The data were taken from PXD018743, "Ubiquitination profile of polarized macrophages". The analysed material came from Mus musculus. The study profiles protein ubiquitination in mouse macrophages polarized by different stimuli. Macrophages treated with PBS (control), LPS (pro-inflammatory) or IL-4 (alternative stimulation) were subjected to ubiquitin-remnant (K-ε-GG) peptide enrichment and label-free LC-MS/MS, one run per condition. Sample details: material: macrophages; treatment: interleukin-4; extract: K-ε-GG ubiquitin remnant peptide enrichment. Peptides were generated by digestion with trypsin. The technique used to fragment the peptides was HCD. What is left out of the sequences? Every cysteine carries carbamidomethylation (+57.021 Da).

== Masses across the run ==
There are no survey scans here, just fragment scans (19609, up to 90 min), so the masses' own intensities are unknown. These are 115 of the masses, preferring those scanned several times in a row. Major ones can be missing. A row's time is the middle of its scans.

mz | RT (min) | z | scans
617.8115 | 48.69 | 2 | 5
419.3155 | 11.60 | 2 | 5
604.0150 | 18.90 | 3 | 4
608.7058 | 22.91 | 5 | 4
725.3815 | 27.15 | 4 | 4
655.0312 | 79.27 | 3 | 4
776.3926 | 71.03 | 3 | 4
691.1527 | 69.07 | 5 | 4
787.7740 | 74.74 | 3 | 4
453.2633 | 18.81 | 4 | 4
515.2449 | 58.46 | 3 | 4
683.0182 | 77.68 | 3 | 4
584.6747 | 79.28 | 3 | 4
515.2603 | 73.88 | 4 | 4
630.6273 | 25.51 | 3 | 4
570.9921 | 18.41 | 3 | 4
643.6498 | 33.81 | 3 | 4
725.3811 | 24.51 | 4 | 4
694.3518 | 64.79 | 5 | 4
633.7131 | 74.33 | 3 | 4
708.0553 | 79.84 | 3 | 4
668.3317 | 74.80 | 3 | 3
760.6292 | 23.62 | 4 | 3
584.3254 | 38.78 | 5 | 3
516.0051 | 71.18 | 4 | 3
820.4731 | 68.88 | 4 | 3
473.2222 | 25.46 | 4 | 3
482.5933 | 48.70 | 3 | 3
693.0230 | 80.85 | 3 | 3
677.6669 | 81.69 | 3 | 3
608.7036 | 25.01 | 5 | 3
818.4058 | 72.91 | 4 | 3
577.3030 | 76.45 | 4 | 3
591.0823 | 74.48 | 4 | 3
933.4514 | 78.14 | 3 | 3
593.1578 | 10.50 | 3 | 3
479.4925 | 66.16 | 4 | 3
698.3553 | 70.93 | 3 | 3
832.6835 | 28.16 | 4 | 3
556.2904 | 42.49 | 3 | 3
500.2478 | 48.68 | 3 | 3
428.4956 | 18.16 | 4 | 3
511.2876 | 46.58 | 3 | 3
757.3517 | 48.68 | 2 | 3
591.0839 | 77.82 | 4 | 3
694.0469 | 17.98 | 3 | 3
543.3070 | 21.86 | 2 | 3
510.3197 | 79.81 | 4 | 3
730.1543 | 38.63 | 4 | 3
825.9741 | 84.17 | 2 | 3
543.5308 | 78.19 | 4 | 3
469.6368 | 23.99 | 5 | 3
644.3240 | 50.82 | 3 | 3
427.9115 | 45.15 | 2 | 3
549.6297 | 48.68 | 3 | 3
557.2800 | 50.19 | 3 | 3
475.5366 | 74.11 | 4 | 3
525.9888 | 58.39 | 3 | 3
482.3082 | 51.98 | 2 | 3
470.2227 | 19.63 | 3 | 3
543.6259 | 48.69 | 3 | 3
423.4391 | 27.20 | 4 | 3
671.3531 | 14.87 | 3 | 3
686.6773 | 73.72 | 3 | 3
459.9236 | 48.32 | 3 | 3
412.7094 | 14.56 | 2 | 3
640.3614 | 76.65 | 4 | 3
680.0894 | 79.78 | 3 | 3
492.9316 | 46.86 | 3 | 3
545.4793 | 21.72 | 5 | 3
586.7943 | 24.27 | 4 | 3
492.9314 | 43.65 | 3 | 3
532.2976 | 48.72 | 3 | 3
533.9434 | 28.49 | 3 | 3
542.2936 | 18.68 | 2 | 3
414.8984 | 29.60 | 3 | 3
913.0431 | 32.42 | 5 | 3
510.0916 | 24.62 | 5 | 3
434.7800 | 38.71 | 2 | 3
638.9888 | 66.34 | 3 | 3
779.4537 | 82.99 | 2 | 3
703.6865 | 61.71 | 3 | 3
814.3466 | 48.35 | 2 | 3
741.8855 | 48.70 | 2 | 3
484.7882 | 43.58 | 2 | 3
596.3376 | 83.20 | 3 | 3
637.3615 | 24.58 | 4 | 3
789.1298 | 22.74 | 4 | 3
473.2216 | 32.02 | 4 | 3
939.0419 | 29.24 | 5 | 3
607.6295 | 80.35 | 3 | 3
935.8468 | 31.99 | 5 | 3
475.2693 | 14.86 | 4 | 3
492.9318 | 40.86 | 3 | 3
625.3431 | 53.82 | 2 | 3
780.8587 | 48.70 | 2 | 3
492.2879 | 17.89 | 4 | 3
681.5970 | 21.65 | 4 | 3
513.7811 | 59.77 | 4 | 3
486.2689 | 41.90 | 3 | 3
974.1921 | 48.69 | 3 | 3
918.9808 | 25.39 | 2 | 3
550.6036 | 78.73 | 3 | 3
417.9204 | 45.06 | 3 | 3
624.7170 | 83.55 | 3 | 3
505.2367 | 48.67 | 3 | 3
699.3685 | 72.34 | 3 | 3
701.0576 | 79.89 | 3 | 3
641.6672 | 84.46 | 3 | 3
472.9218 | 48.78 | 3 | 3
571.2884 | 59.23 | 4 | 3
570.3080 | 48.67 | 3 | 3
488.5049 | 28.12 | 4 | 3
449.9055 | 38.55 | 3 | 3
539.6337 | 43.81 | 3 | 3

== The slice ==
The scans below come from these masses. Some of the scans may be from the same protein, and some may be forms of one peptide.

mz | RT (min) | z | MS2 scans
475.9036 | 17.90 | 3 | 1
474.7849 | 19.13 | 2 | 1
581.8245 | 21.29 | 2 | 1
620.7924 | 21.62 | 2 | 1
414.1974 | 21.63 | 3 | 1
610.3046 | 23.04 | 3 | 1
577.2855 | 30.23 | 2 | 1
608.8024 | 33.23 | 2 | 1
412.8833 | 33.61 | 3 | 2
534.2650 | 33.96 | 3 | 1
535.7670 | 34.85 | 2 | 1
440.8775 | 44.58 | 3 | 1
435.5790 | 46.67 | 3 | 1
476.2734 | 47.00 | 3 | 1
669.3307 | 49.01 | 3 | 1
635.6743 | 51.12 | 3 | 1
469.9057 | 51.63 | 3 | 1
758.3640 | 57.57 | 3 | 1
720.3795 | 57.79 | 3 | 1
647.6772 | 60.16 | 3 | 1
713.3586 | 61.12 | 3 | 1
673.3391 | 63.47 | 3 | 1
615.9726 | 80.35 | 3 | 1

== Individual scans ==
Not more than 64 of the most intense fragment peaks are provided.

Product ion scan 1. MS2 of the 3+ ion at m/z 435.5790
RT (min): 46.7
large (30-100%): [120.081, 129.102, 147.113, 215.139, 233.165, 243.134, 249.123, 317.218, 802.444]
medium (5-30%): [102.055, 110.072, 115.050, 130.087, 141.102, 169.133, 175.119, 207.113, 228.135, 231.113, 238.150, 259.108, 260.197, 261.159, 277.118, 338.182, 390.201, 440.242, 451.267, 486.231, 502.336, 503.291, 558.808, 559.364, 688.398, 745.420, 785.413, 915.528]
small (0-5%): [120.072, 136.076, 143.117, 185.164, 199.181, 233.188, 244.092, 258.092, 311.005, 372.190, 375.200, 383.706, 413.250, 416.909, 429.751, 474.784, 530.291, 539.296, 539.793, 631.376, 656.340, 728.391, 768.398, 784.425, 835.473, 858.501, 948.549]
Interpretation: IEFINEK[GG]GIK (0.99)
Source protein: AMMECR1-like protein (Ammecr1l, Q8JZZ6)
Fragment matches:
ion	m/z
imm(E)	102.055
imm(F)	120.081
y1-H2O	129.102
y1-NH3	130.087
y1	147.113
a2	215.139
internal IN	228.135
internal FI-CO	233.165
b2	243.134
internal NE	244.092
internal EF-CO	249.123
internal EF-H2O	259.108
y2	260.197
internal FI	261.159
internal EF	277.118
y3	317.218
b3-H2O	372.190
internal FIN	375.200
b3	390.201
internal K[GG]GI	413.250
internal NEK[GG]	486.231
b4	503.291
y4	559.364
y5	688.398
y6-H2O	784.425
y6-NH3	785.413
y6	802.444
y7	915.528

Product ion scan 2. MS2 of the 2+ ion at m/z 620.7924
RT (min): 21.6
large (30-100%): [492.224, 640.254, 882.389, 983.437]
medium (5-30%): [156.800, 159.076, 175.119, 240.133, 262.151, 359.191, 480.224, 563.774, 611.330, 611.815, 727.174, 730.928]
Interpretation: ASVTK[GG]CSMSR (0.99)
Source protein: Baculoviral IAP repeat-containing protein 1b (Naip2, Q9QUK4) (or a close relative)
Fragment matches:
ion	m/z
b2	159.076
y1	175.119
b3-H2O	240.133
y2	262.151
b4	359.191
y4	480.224
y7++	492.224
y5	640.254
y6	882.389
y7	983.437

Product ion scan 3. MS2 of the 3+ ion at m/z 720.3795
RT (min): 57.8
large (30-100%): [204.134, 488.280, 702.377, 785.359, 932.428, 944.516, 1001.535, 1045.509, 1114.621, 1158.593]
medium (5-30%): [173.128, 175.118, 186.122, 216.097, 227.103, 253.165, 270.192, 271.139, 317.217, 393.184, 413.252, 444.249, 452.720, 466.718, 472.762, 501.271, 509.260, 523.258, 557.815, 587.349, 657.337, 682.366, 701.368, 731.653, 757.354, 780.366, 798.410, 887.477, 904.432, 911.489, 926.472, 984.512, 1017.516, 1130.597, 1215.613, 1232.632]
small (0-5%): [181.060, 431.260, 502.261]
Interpretation: LRPECEFLLGK[GG]DVGNIGK (0.99)
Source protein: Baculoviral IAP repeat-containing protein 1b (Naip2, Q9QUK4)
Fragment matches:
ion	m/z
b3-H2O++	175.118
y2-H2O	186.122
y2	204.134
internal PE	227.103
b2-NH3	253.165
b2	270.192
internal VGN	271.139
y3	317.217
b6++	393.184
y4-H2O	413.252
y4	431.260
b7++	466.718
y8++	472.762
y5	488.280
y9++	501.271
b8++	523.258
y10++	557.815
y6	587.349
y7	702.377
b6	785.359
a7	904.432
b7	932.428
y8	944.516
y9-NH3	984.512
y9	1001.535
a8	1017.516
b8	1045.509
y10	1114.621
a9	1130.597
b9	1158.593
b10	1215.613

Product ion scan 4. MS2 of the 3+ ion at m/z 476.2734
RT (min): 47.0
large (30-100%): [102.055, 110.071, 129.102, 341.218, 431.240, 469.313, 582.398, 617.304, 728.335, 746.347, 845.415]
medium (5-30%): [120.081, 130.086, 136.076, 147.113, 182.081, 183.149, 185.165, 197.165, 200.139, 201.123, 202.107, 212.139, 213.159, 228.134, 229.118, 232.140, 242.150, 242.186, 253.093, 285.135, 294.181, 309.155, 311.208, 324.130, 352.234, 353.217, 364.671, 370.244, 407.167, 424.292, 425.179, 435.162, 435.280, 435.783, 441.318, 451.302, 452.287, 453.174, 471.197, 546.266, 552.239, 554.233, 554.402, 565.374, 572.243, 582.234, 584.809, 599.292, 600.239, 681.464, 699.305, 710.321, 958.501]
Interpretation: LKQVIPLTEEEK (0.60)
Source protein: Acyl-coenzyme A thioesterase 11 (Acot11, Q8VHQ9), if the peptide is right
Fragment matches:
ion	m/z
imm(E)	102.055
y1-H2O	129.102
y1-NH3	130.086
y1	147.113
b2	242.186
internal QVI	341.218
b3-H2O	352.234
b3-NH3	353.217
b3	370.244
a4	441.318
b4-H2O	451.302
b4-NH3	452.287
b4	469.313
a5	554.402
b5-NH3	565.374
b5	582.398
y10-NH3++	584.809
y8	958.501

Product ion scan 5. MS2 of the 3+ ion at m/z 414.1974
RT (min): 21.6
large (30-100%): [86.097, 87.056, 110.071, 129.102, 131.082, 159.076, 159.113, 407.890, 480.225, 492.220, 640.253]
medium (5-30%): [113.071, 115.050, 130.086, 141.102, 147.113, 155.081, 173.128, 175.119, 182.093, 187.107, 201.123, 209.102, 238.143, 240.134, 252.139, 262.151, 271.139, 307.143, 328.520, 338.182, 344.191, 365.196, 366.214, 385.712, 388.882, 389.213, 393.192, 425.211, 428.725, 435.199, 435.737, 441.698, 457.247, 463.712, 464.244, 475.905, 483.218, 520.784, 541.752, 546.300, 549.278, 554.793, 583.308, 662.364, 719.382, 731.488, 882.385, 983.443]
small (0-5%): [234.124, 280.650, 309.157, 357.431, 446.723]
The same neutral mass as scan 2, in a different charge state and at about the same time. Recurring here: that scan's b2, y1, y2, y4, y5, y6, y7 and y7++.
Interpretation: ASVTK[GG]CSMSR (0.99)
Source protein: Baculoviral IAP repeat-containing protein 1b (Naip2, Q9QUK4) (or a close relative)
Fragment matches:
ion	m/z
a2	131.082
b2	159.076
y1	175.119
b3-H2O	240.134
y2	262.151
y3	393.192
y6++	441.698
y4	480.225
y7-H2O++	483.218
y7++	492.220
y8++	541.752
y5	640.253
y6	882.385
y7	983.443

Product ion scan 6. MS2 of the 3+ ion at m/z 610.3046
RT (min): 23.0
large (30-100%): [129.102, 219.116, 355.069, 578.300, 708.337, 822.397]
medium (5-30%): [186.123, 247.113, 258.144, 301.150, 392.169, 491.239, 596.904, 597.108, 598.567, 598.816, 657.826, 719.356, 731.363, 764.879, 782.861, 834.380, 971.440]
Interpretation: GKDITTK[GG]HDEVVCGR (0.99)
Source protein: Serine/threonine-protein kinase RIO3 (Riok3, Q9DBU3)
Fragment matches:
ion	m/z
b2	186.123
b5++	258.144
b3	301.150
y3	392.169
y4	491.239
y10++	657.826
y11++	708.337
y6	719.356
y12++	764.879
y13++	822.397
y7	834.380
y8	971.440

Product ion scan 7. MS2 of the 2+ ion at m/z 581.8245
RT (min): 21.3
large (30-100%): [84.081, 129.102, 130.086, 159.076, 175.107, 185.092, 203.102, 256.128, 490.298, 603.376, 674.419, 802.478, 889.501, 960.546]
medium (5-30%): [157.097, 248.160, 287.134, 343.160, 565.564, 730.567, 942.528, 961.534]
Interpretation: TTASQALK[GG]TK (0.99)
Source protein: Cyclin-dependent kinase 7 (Cdk7, Q03147)
Fragment matches:
ion	m/z
imm(K-NH3)	84.081
y1-H2O	129.102
y1-NH3	130.086
internal AS	159.076
a2	175.107
b2-H2O	185.092
b2	203.102
y2	248.160
b3-H2O	256.128
internal ASQ	287.134
b4-H2O	343.160
y3	490.298
y4	603.376
y5	674.419
y6	802.478
y7	889.501
y8-H2O	942.528
y8	960.546

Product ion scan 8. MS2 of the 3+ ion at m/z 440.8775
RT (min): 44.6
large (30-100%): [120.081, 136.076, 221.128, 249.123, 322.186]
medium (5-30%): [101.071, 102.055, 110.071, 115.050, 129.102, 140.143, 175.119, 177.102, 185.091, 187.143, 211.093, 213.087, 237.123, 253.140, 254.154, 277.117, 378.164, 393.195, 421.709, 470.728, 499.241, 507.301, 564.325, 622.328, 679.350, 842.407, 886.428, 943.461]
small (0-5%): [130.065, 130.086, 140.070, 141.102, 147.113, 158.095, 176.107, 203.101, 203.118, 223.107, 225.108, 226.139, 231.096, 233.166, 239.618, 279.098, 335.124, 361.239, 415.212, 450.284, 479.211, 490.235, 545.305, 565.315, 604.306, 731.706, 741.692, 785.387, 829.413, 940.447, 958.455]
Interpretation: TFETYDK[GG]FR (0.99)
Source protein: Baculoviral IAP repeat-containing protein 1b (Naip2, Q9QUK4)
Fragment matches:
ion	m/z
imm(E)	102.055
imm(F)	120.081
imm(Y)	136.076
y1-NH3	158.095
y1	175.119
internal ET-CO	203.101
internal ET-H2O	213.087
a2	221.128
internal ET	231.096
b2	249.123
internal FE	277.117
internal YD	279.098
y2	322.186
b3	378.164
y5++	421.709
b4	479.211
y3	564.325
y4	679.350
y5	842.407
y6	943.461

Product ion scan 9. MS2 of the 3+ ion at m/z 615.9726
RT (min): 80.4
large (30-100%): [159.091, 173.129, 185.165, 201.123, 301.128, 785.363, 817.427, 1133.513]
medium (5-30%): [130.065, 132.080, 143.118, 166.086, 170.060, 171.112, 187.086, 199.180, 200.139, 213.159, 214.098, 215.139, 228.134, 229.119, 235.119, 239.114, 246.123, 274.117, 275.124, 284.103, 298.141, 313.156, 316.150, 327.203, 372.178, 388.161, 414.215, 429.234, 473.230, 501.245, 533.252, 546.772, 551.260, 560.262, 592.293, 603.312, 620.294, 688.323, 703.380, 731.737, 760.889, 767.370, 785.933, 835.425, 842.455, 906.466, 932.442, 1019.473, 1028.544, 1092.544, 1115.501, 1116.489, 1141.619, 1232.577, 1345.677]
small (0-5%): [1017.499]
Interpretation: LSWNLVNSFPHHTFF (0.99)
Source protein: Alpha-mannosidase 2C1 (Man2c1, Q91W89)
Fragment matches:
ion	m/z
imm(W)	159.091
y1	166.086
a2	173.129
internal LV-CO	185.165
internal NL-CO	200.139
b2	201.123
internal LV	213.159
internal NL	228.134
internal PH	235.119
internal HT	239.114
internal SW-CO	246.123
internal SW	274.117
internal HH	275.124
internal WN	301.128
y2	313.156
internal NLV	327.203
internal PHH	372.178
internal SWN	388.161
internal WNL	414.215
b4	501.245
y4-H2O	533.252
y4	551.260
internal PHHTF	620.294
y5	688.323
b13++	767.370
y6	785.363
y7	932.442
y8	1019.473
y9-H2O	1115.501
y9-NH3	1116.489
y9	1133.513
y10	1232.577
y11	1345.677

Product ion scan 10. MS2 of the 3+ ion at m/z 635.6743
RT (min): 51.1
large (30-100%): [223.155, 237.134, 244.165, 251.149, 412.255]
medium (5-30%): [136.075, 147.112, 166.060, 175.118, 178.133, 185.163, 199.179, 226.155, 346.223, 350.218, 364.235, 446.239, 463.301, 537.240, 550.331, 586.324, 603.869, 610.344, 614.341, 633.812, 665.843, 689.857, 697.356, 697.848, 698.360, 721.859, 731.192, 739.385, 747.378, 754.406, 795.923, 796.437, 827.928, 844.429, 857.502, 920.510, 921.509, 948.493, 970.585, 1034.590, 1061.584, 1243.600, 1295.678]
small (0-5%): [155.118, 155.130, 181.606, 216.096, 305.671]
Interpretation: HILVM[Oxidation]SFIGHDQVPAPK (0.99)
Source protein: Serine/threonine-protein kinase RIO3 (Riok3, Q9DBU3)
Fragment matches:
ion	m/z
y1	147.112
a2	223.155
y2-H2O	226.155
y2	244.165
b2	251.149
b5++	305.671
b3-H2O	346.223
b3	364.235
y4	412.255
y8++	446.239
b4	463.301
b5	610.344
prec-CH4SO+++	614.341
b11++	633.812
y13-CH4SO++	689.857
b12++	697.848
y13++	721.859
b13++	747.378
y7	754.406
b14++	795.923
y15++	827.928
b7	844.429
y9	948.493
y10	1061.584
y12	1295.678

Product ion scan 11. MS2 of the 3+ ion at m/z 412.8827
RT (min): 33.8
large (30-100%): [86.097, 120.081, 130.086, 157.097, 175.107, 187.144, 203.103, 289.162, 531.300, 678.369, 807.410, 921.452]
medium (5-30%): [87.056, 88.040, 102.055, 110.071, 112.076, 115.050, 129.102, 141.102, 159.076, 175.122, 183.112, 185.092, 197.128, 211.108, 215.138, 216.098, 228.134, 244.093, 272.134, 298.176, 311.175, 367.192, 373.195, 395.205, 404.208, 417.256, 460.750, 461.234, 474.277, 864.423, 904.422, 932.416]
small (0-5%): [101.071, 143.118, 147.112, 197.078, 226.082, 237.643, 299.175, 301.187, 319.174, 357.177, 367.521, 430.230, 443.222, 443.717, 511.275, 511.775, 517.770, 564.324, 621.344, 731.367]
Interpretation: TTLNEFK[GG]NR (0.99)
Source protein: Serine/threonine-protein kinase RIO3 (Riok3, Q9DBU3)
Fragment matches:
ion	m/z
imm(L/I)	86.097
imm(N)	87.056
imm(E)	102.055
imm(F)	120.081
a2	175.107
y1	175.122
b2-H2O	185.092
internal TL-CO	187.144
internal TL-H2O	197.128
b2	203.103
internal TL	215.138
internal NE-CO	216.098
internal NE-H2O	226.082
internal LN	228.134
internal NE	244.093
y2-NH3	272.134
y2	289.162
b3-H2O	298.176
internal LNE	357.177
y5-H2O++	395.205
y5++	404.208
b4	430.230
y6++	461.234
y7++	517.770
y3	531.300
y4	678.369
y5	807.410
y6-NH3	904.422
y6	921.452

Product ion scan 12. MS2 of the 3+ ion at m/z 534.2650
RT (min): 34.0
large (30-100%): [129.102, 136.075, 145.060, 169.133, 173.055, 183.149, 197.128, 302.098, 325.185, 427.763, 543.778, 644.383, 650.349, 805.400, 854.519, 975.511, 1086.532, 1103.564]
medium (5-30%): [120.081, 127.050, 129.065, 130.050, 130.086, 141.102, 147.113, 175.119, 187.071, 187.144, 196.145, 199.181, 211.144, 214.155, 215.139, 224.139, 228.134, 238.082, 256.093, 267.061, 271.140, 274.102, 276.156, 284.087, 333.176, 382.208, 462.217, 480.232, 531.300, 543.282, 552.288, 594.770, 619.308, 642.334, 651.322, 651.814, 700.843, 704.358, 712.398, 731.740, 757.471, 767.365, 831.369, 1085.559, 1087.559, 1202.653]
Interpretation: DGEPVQGLTK[GG]EGEK (0.99)
Source protein: Alpha-mannosidase 2C1 (Man2c1, Q91W89)
Fragment matches:
ion	m/z
y1-H2O	129.102
y1-NH3	130.086
a2	145.060
y1	147.113
b2	173.055
a3	274.102
y2	276.156
b3-H2O	284.087
b3	302.098
internal PVQ	325.185
y3	333.176
internal PVQG	382.208
y4	462.217
y9-H2O++	543.282
y9-NH3++	543.778
y9++	552.288
y11++	650.349
y5	704.358
y6	805.400
y8	975.511
y9-H2O	1085.559
y9-NH3	1086.532
y9	1103.564

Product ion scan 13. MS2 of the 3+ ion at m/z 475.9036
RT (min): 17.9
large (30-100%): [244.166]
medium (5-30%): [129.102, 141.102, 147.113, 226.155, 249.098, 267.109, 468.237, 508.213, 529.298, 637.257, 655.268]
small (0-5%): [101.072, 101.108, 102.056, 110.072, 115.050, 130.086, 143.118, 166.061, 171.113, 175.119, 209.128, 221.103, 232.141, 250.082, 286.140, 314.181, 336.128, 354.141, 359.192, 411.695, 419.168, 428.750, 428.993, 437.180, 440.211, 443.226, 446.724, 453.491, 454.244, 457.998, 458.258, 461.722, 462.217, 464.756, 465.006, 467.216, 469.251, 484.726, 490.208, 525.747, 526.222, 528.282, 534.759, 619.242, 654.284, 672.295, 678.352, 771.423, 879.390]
Interpretation: EHSTAEK[GG]AVDPK (0.99)
Source protein: Serine/threonine-protein kinase RIO3 (Riok3, Q9DBU3)
Fragment matches:
ion	m/z
imm(K)	101.108
a1	102.056
imm(H)	110.072
y1-H2O	129.102
y1-NH3	130.086
internal AV-CO	143.118
y1	147.113
internal AV	171.113
y2-H2O	226.155
y2	244.166
b2-H2O	249.098
b2	267.109
internal AVD	286.140
internal K[GG]A	314.181
b3-H2O	336.128
b3	354.141
y3	359.192
b4-H2O	437.180
internal AEK[GG]	443.226
y4	458.258
b8++	484.726
b5-H2O	508.213
b9-NH3++	525.747
b5	526.222
y5	529.298
b6-H2O	637.257
b6	655.268
b7-H2O	879.390

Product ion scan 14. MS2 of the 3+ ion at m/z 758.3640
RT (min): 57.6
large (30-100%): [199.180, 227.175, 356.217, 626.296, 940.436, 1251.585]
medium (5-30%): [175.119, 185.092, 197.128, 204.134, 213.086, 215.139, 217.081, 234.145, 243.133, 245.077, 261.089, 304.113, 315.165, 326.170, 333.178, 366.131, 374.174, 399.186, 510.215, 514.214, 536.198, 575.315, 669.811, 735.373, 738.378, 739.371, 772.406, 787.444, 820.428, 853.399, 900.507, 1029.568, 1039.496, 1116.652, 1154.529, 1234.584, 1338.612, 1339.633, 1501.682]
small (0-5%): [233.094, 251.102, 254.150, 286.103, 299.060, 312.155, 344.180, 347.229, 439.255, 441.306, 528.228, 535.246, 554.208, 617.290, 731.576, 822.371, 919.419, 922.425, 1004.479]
Interpretation: LLELTSDYSPDVSDYK[GG]EGK (0.99)
Source protein: Coilin (Coil, Q5SU73)
Fragment matches:
ion	m/z
internal SP	185.092
internal LT-H2O	197.128
a2	199.180
y2	204.134
internal PD	213.086
internal LT	215.139
b2	227.175
internal LE	243.133
internal YS	251.102
internal TSD-H2O	286.103
internal TSD	304.113
internal PDV	312.155
y3-H2O	315.165
internal ELT-H2O	326.170
y3	333.178
internal ELT	344.180
b3	356.217
internal SDY	366.131
internal SPDV	399.186
internal PDVSD	514.214
internal YK[GG]E	535.246
y4	575.315
y10-H2O++	617.290
y10++	626.296
y11++	669.811
y5	738.378
b7	772.406
y6	853.399
y7-H2O	922.425
y7	940.436
y8	1039.496
y9	1154.529
b11	1234.584
y10	1251.585
y11	1338.612
y12	1501.682

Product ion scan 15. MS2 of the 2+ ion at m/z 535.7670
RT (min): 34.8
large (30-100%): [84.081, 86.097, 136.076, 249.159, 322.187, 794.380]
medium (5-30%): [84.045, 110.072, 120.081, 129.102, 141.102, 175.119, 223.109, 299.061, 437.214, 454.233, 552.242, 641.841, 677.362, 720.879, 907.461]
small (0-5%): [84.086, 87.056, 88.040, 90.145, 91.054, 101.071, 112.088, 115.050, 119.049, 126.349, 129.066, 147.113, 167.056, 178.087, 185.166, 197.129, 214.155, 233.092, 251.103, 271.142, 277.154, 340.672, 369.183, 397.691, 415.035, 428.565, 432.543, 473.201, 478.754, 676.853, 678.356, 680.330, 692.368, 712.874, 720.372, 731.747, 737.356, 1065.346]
Interpretation: YIK[GG]DDFR (0.95)
Source protein: Serine/threonine-protein kinase RIO3 (Riok3, Q9DBU3)
Fragment matches:
ion	m/z
imm(L/I)	86.097
imm(D)	88.040
imm(R-NH3)	112.088
imm(F)	120.081
imm(Y)	136.076
y1	175.119
a2	249.159
b2	277.154
y2	322.187
y5++	397.691
y3	437.214
y6++	454.233
internal K[GG]DD	473.201
y4	552.242
y5	794.380
y6	907.461

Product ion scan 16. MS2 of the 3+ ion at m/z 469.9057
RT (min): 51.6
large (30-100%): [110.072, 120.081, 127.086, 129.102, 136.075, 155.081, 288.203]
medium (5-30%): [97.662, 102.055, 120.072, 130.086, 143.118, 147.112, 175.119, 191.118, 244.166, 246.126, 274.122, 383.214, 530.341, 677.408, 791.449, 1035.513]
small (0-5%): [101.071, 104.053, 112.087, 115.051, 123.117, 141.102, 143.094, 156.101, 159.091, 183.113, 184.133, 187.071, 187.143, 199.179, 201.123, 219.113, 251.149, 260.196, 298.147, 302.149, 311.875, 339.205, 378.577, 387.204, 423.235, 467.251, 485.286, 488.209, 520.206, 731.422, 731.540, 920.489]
Interpretation: GPFADENFK[GG]LR (0.99)
Source protein: Peptidyl-prolyl cis-trans isomerase H (Ppih, Q9D868)
Fragment matches:
ion	m/z
imm(E)	102.055
imm(R-NH3)	112.087
imm(F)	120.081
a2	127.086
b2	155.081
y1	175.119
internal AD	187.071
internal FA-CO	191.118
internal FA	219.113
y2	288.203
b3	302.149
y4++	339.205
b5	488.209
y3	530.341
y4	677.408
y5	791.449
y6	920.489
y7	1035.513

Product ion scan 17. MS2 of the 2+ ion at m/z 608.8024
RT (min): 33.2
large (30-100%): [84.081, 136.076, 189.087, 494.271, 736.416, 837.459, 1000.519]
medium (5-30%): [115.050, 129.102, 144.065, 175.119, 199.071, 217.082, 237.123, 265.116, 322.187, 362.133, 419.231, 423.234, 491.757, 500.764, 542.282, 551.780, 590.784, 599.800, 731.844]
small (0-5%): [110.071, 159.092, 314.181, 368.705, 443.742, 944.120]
Interpretation: DTYTK[GG]ATFR (0.99)
Source protein: Baculoviral IAP repeat-containing protein 1b (Naip2, Q9QUK4)
Fragment matches:
ion	m/z
imm(Y)	136.076
y1	175.119
a2	189.087
b2-H2O	199.071
b2	217.082
internal TY-CO	237.123
internal TY	265.116
internal K[GG]A	314.181
y2	322.187
b3-H2O	362.133
y5++	368.705
y6++	419.231
y3	423.234
y7-H2O++	491.757
y4	494.271
y7++	500.764
y8-H2O++	542.282
prec-H2O++	599.800
y5	736.416
y6	837.459
y7	1000.519

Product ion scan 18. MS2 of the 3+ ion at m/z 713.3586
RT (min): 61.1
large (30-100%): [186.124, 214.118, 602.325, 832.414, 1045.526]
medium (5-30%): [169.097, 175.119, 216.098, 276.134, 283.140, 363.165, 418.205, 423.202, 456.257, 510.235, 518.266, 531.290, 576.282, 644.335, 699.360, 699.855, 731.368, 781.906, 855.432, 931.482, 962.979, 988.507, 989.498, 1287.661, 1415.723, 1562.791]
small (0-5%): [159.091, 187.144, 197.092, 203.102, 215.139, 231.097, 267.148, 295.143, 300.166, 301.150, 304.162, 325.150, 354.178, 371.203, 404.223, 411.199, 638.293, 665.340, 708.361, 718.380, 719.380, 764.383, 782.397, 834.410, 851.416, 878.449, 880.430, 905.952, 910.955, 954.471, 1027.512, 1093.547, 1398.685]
Interpretation: NVSQFFQK[GG]GGVTEALNER (0.99)
Source protein: Serine/threonine-protein kinase RIO3 (Riok3, Q9DBU3)
Fragment matches:
ion	m/z
y1	175.119
a2	186.124
b2-NH3	197.092
internal TE-CO	203.102
b2	214.118
internal SQ	216.098
internal TE	231.097
internal FF-CO	267.148
internal QF	276.134
b3-H2O	283.140
internal FF	295.143
internal K[GG]G	300.166
b3	301.150
y2	304.162
internal SQF	363.165
internal QK[GG]	371.203
b4-H2O	411.199
y3	418.205
internal QFF	423.202
internal K[GG]GGV	456.257
internal SQFF	510.235
y4	531.290
b5	576.282
y5	602.325
y11++	644.335
internal FFQK[GG]	665.340
y12-H2O++	699.360
y12-NH3++	699.855
y12++	708.361
y6	731.368
y13++	781.906
y7	832.414
y14++	855.432
y15-NH3++	910.955
y8	931.482
y16-NH3++	954.471
y16++	962.979
y9	988.507
y10-H2O	1027.512
y10	1045.526
b8	1093.547
y11	1287.661
y12-NH3	1398.685
y12	1415.723
y13	1562.791

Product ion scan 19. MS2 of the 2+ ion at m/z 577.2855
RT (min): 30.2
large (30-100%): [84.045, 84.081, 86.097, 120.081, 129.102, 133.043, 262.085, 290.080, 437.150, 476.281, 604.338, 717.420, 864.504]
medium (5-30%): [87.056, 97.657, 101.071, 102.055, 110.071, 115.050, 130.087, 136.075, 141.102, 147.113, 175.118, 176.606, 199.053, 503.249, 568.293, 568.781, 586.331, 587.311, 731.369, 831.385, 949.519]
Interpretation: CEFLQSK[GG]K (0.99)
Source protein: Baculoviral IAP repeat-containing protein 1b (Naip2, Q9QUK4) (or a close relative)
Fragment matches:
ion	m/z
imm(E-H2O)	84.045
imm(K-NH3)	84.081
imm(L/I)	86.097
imm(Q)	101.071
imm(E)	102.055
imm(F)	120.081
y1-H2O	129.102
y1-NH3	130.087
a1	133.043
y1	147.113
a2	262.085
b2	290.080
b3	437.150
y3	476.281
prec-H2O++	568.293
prec-NH3++	568.781
y4-H2O	586.331
y4-NH3	587.311
y4	604.338
y5	717.420
y6	864.504

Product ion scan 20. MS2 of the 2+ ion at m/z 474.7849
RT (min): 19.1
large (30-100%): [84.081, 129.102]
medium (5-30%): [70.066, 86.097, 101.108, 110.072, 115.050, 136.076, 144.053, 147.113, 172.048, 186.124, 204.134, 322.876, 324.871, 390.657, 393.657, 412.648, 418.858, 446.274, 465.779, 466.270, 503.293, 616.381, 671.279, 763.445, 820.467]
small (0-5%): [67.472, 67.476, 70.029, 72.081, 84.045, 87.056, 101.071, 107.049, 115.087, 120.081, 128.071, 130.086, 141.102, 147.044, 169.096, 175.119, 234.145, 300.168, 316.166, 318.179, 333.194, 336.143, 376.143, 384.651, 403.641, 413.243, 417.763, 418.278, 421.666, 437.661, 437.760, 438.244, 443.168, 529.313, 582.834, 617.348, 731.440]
Interpretation: KGFIGK[GG]GK (0.99)
Source protein: Serine/threonine-protein kinase RIO3 (Riok3, Q9DBU3)
Fragment matches:
ion	m/z
imm(K-NH3)	84.081
imm(L/I)	86.097
a1	101.108
imm(F)	120.081
y1-H2O	129.102
y1-NH3	130.086
y1	147.113
b2-NH3	169.096
b2	186.124
y2	204.134
b3-NH3	316.166
internal GFI	318.179
b3	333.194
a4	418.278
b4	446.274
prec-H2O++	465.779
prec-NH3++	466.270
b5	503.293
y5	616.381
y6	763.445
y7	820.467

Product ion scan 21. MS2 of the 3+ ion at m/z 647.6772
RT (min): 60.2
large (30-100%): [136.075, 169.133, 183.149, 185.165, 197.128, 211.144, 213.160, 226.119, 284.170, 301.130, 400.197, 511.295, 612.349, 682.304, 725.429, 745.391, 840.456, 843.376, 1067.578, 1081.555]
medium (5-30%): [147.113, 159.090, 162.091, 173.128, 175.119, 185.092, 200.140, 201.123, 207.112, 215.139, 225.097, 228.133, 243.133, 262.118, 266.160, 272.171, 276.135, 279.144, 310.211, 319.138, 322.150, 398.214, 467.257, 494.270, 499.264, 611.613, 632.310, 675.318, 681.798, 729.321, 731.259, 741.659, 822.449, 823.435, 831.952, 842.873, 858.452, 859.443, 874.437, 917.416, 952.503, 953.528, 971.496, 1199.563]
Interpretation: GGFQK[GG]LENLDLTLNHK (0.99)
Source protein: Baculoviral IAP repeat-containing protein 1b (Naip2, Q9QUK4)
Fragment matches:
ion	m/z
y1	147.113
b3	262.118
y2-H2O	266.160
y2	284.170
y3	398.214
y4-NH3	494.270
y4	511.295
y5	612.349
b5	632.310
y6	725.429
b6	745.391
y7-H2O	822.449
y7-NH3	823.435
y13-NH3++	831.952
y7	840.456
b7	874.437
y8	953.528
y9	1067.578
b10-NH3	1199.563

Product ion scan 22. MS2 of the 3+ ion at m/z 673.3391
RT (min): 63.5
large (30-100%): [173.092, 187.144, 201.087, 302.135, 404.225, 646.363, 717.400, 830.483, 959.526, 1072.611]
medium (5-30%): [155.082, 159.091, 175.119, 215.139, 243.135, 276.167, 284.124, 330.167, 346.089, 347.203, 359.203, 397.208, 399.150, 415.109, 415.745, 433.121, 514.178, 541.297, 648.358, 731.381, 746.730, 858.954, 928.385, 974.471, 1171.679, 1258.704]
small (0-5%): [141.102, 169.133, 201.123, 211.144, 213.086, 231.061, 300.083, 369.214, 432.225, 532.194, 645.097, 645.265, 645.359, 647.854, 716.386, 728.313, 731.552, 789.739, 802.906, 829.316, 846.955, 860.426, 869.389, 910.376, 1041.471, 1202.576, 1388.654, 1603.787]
Interpretation: AETLDDDSVLEIAK[GG]GATR (0.99)
Source protein: Baculoviral IAP repeat-containing protein 1b (Naip2, Q9QUK4)
Fragment matches:
ion	m/z
a2	173.092
y1	175.119
internal TL-CO	187.144
b2	201.087
internal TL	215.139
internal DD	231.061
internal LE	243.135
y2	276.167
b3-H2O	284.124
b3	302.135
internal TLD	330.167
internal DDD	346.089
y3	347.203
y6++	359.203
b4-H2O	397.208
y4	404.225
y7++	415.745
internal DDDS	433.121
y5	646.363
y6	717.400
b8-H2O	829.316
y7	830.483
b9-H2O	928.385
y8	959.526
b10-H2O	1041.471
y9	1072.611
y10	1171.679
y11	1258.704
y14	1603.787

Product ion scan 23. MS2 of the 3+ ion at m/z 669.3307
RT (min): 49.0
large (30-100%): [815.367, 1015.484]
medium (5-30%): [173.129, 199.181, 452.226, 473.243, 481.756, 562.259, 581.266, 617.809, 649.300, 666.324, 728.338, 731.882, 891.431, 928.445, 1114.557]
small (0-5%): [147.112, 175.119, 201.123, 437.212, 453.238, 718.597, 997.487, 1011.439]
Interpretation: KFNGDSK[GG]VSISFENYR as its M+1 isotope (0.98)
Source protein: Serine/threonine-protein kinase RIO3 (Riok3, Q9DBU3)
Fragment matches:
ion	m/z
internal SI-CO	173.129
y1	175.119
internal SI	201.123
b7-H2O++	437.212
y3	452.226
b5	562.259
y4	581.266
b6	649.300
y5	728.338
y6	815.367
b7	891.431
y7	928.445
y8-H2O	997.487
y8	1015.484
y9	1114.557

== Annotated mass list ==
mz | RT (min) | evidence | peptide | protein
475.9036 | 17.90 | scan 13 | EHSTAEK[GG]AVDPK | Riok3
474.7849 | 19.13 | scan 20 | KGFIGK[GG]GK | Riok3
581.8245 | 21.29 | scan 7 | TTASQALK[GG]TK | Cdk7
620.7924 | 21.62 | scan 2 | ASVTK[GG]CSMSR | Naip2 (or a close relative)
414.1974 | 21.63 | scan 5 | ASVTK[GG]CSMSR | Naip2 (or a close relative)
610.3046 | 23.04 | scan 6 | GKDITTK[GG]HDEVVCGR | Riok3
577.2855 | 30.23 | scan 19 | CEFLQSK[GG]K | Naip2 (or a close relative)
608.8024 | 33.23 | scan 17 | DTYTK[GG]ATFR | Naip2
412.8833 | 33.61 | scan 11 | TTLNEFK[GG]NR | Riok3
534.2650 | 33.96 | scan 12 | DGEPVQGLTK[GG]EGEK | Man2c1
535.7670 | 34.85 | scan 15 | YIK[GG]DDFR | Riok3
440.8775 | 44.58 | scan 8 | TFETYDK[GG]FR | Naip2
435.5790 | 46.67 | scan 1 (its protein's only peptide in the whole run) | IEFINEK[GG]GIK | Ammecr1l (rests on one peptide)
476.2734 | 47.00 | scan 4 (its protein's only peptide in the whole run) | LKQVIPLTEEEK (uncertain) | Acot11, if the peptide is right (rests on one peptide)
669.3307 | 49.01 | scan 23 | KFNGDSK[GG]VSISFENYR as its M+1 isotope | Riok3
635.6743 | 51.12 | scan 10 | HILVM[Oxidation]SFIGHDQVPAPK | Riok3
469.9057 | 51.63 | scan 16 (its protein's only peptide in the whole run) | GPFADENFK[GG]LR | Ppih (rests on one peptide)
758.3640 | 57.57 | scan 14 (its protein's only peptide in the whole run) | LLELTSDYSPDVSDYK[GG]EGK | Coil (rests on one peptide)
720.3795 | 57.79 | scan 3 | LRPECEFLLGK[GG]DVGNIGK | Naip2
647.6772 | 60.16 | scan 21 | GGFQK[GG]LENLDLTLNHK | Naip2
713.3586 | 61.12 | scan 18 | NVSQFFQK[GG]GGVTEALNER | Riok3
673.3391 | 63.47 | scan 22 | AETLDDDSVLEIAK[GG]GATR | Naip2
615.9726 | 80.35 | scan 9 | LSWNLVNSFPHHTFF | Man2c1

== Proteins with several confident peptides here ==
- Scans 2, 3, 5, 8, 17, 19, 21 and 22: 7 peptides of Baculoviral IAP repeat-containing protein 1b (Naip2, Q9QUK4). These scans cover residues 66-74, 120-137, 224-231, 453-461, 1097-1106 and 1315-1348 of its 1447 residues. 2 of the peptides could also come from a close relative.
- Scans 6, 10, 11, 13, 15, 18, 20 and 23: 8 peptides of Serine/threonine-protein kinase RIO3 (Riok3, Q9DBU3). These scans cover residues 102-117, 153-173, 225-236, 294-302, 305-311, 355-371 and 445-462 of its 519 residues.
- Scans 9 and 12: 2 peptides of Alpha-mannosidase 2C1 (Man2c1, Q91W89). These scans cover residues 111-124 and 396-410 of its 1039 residues.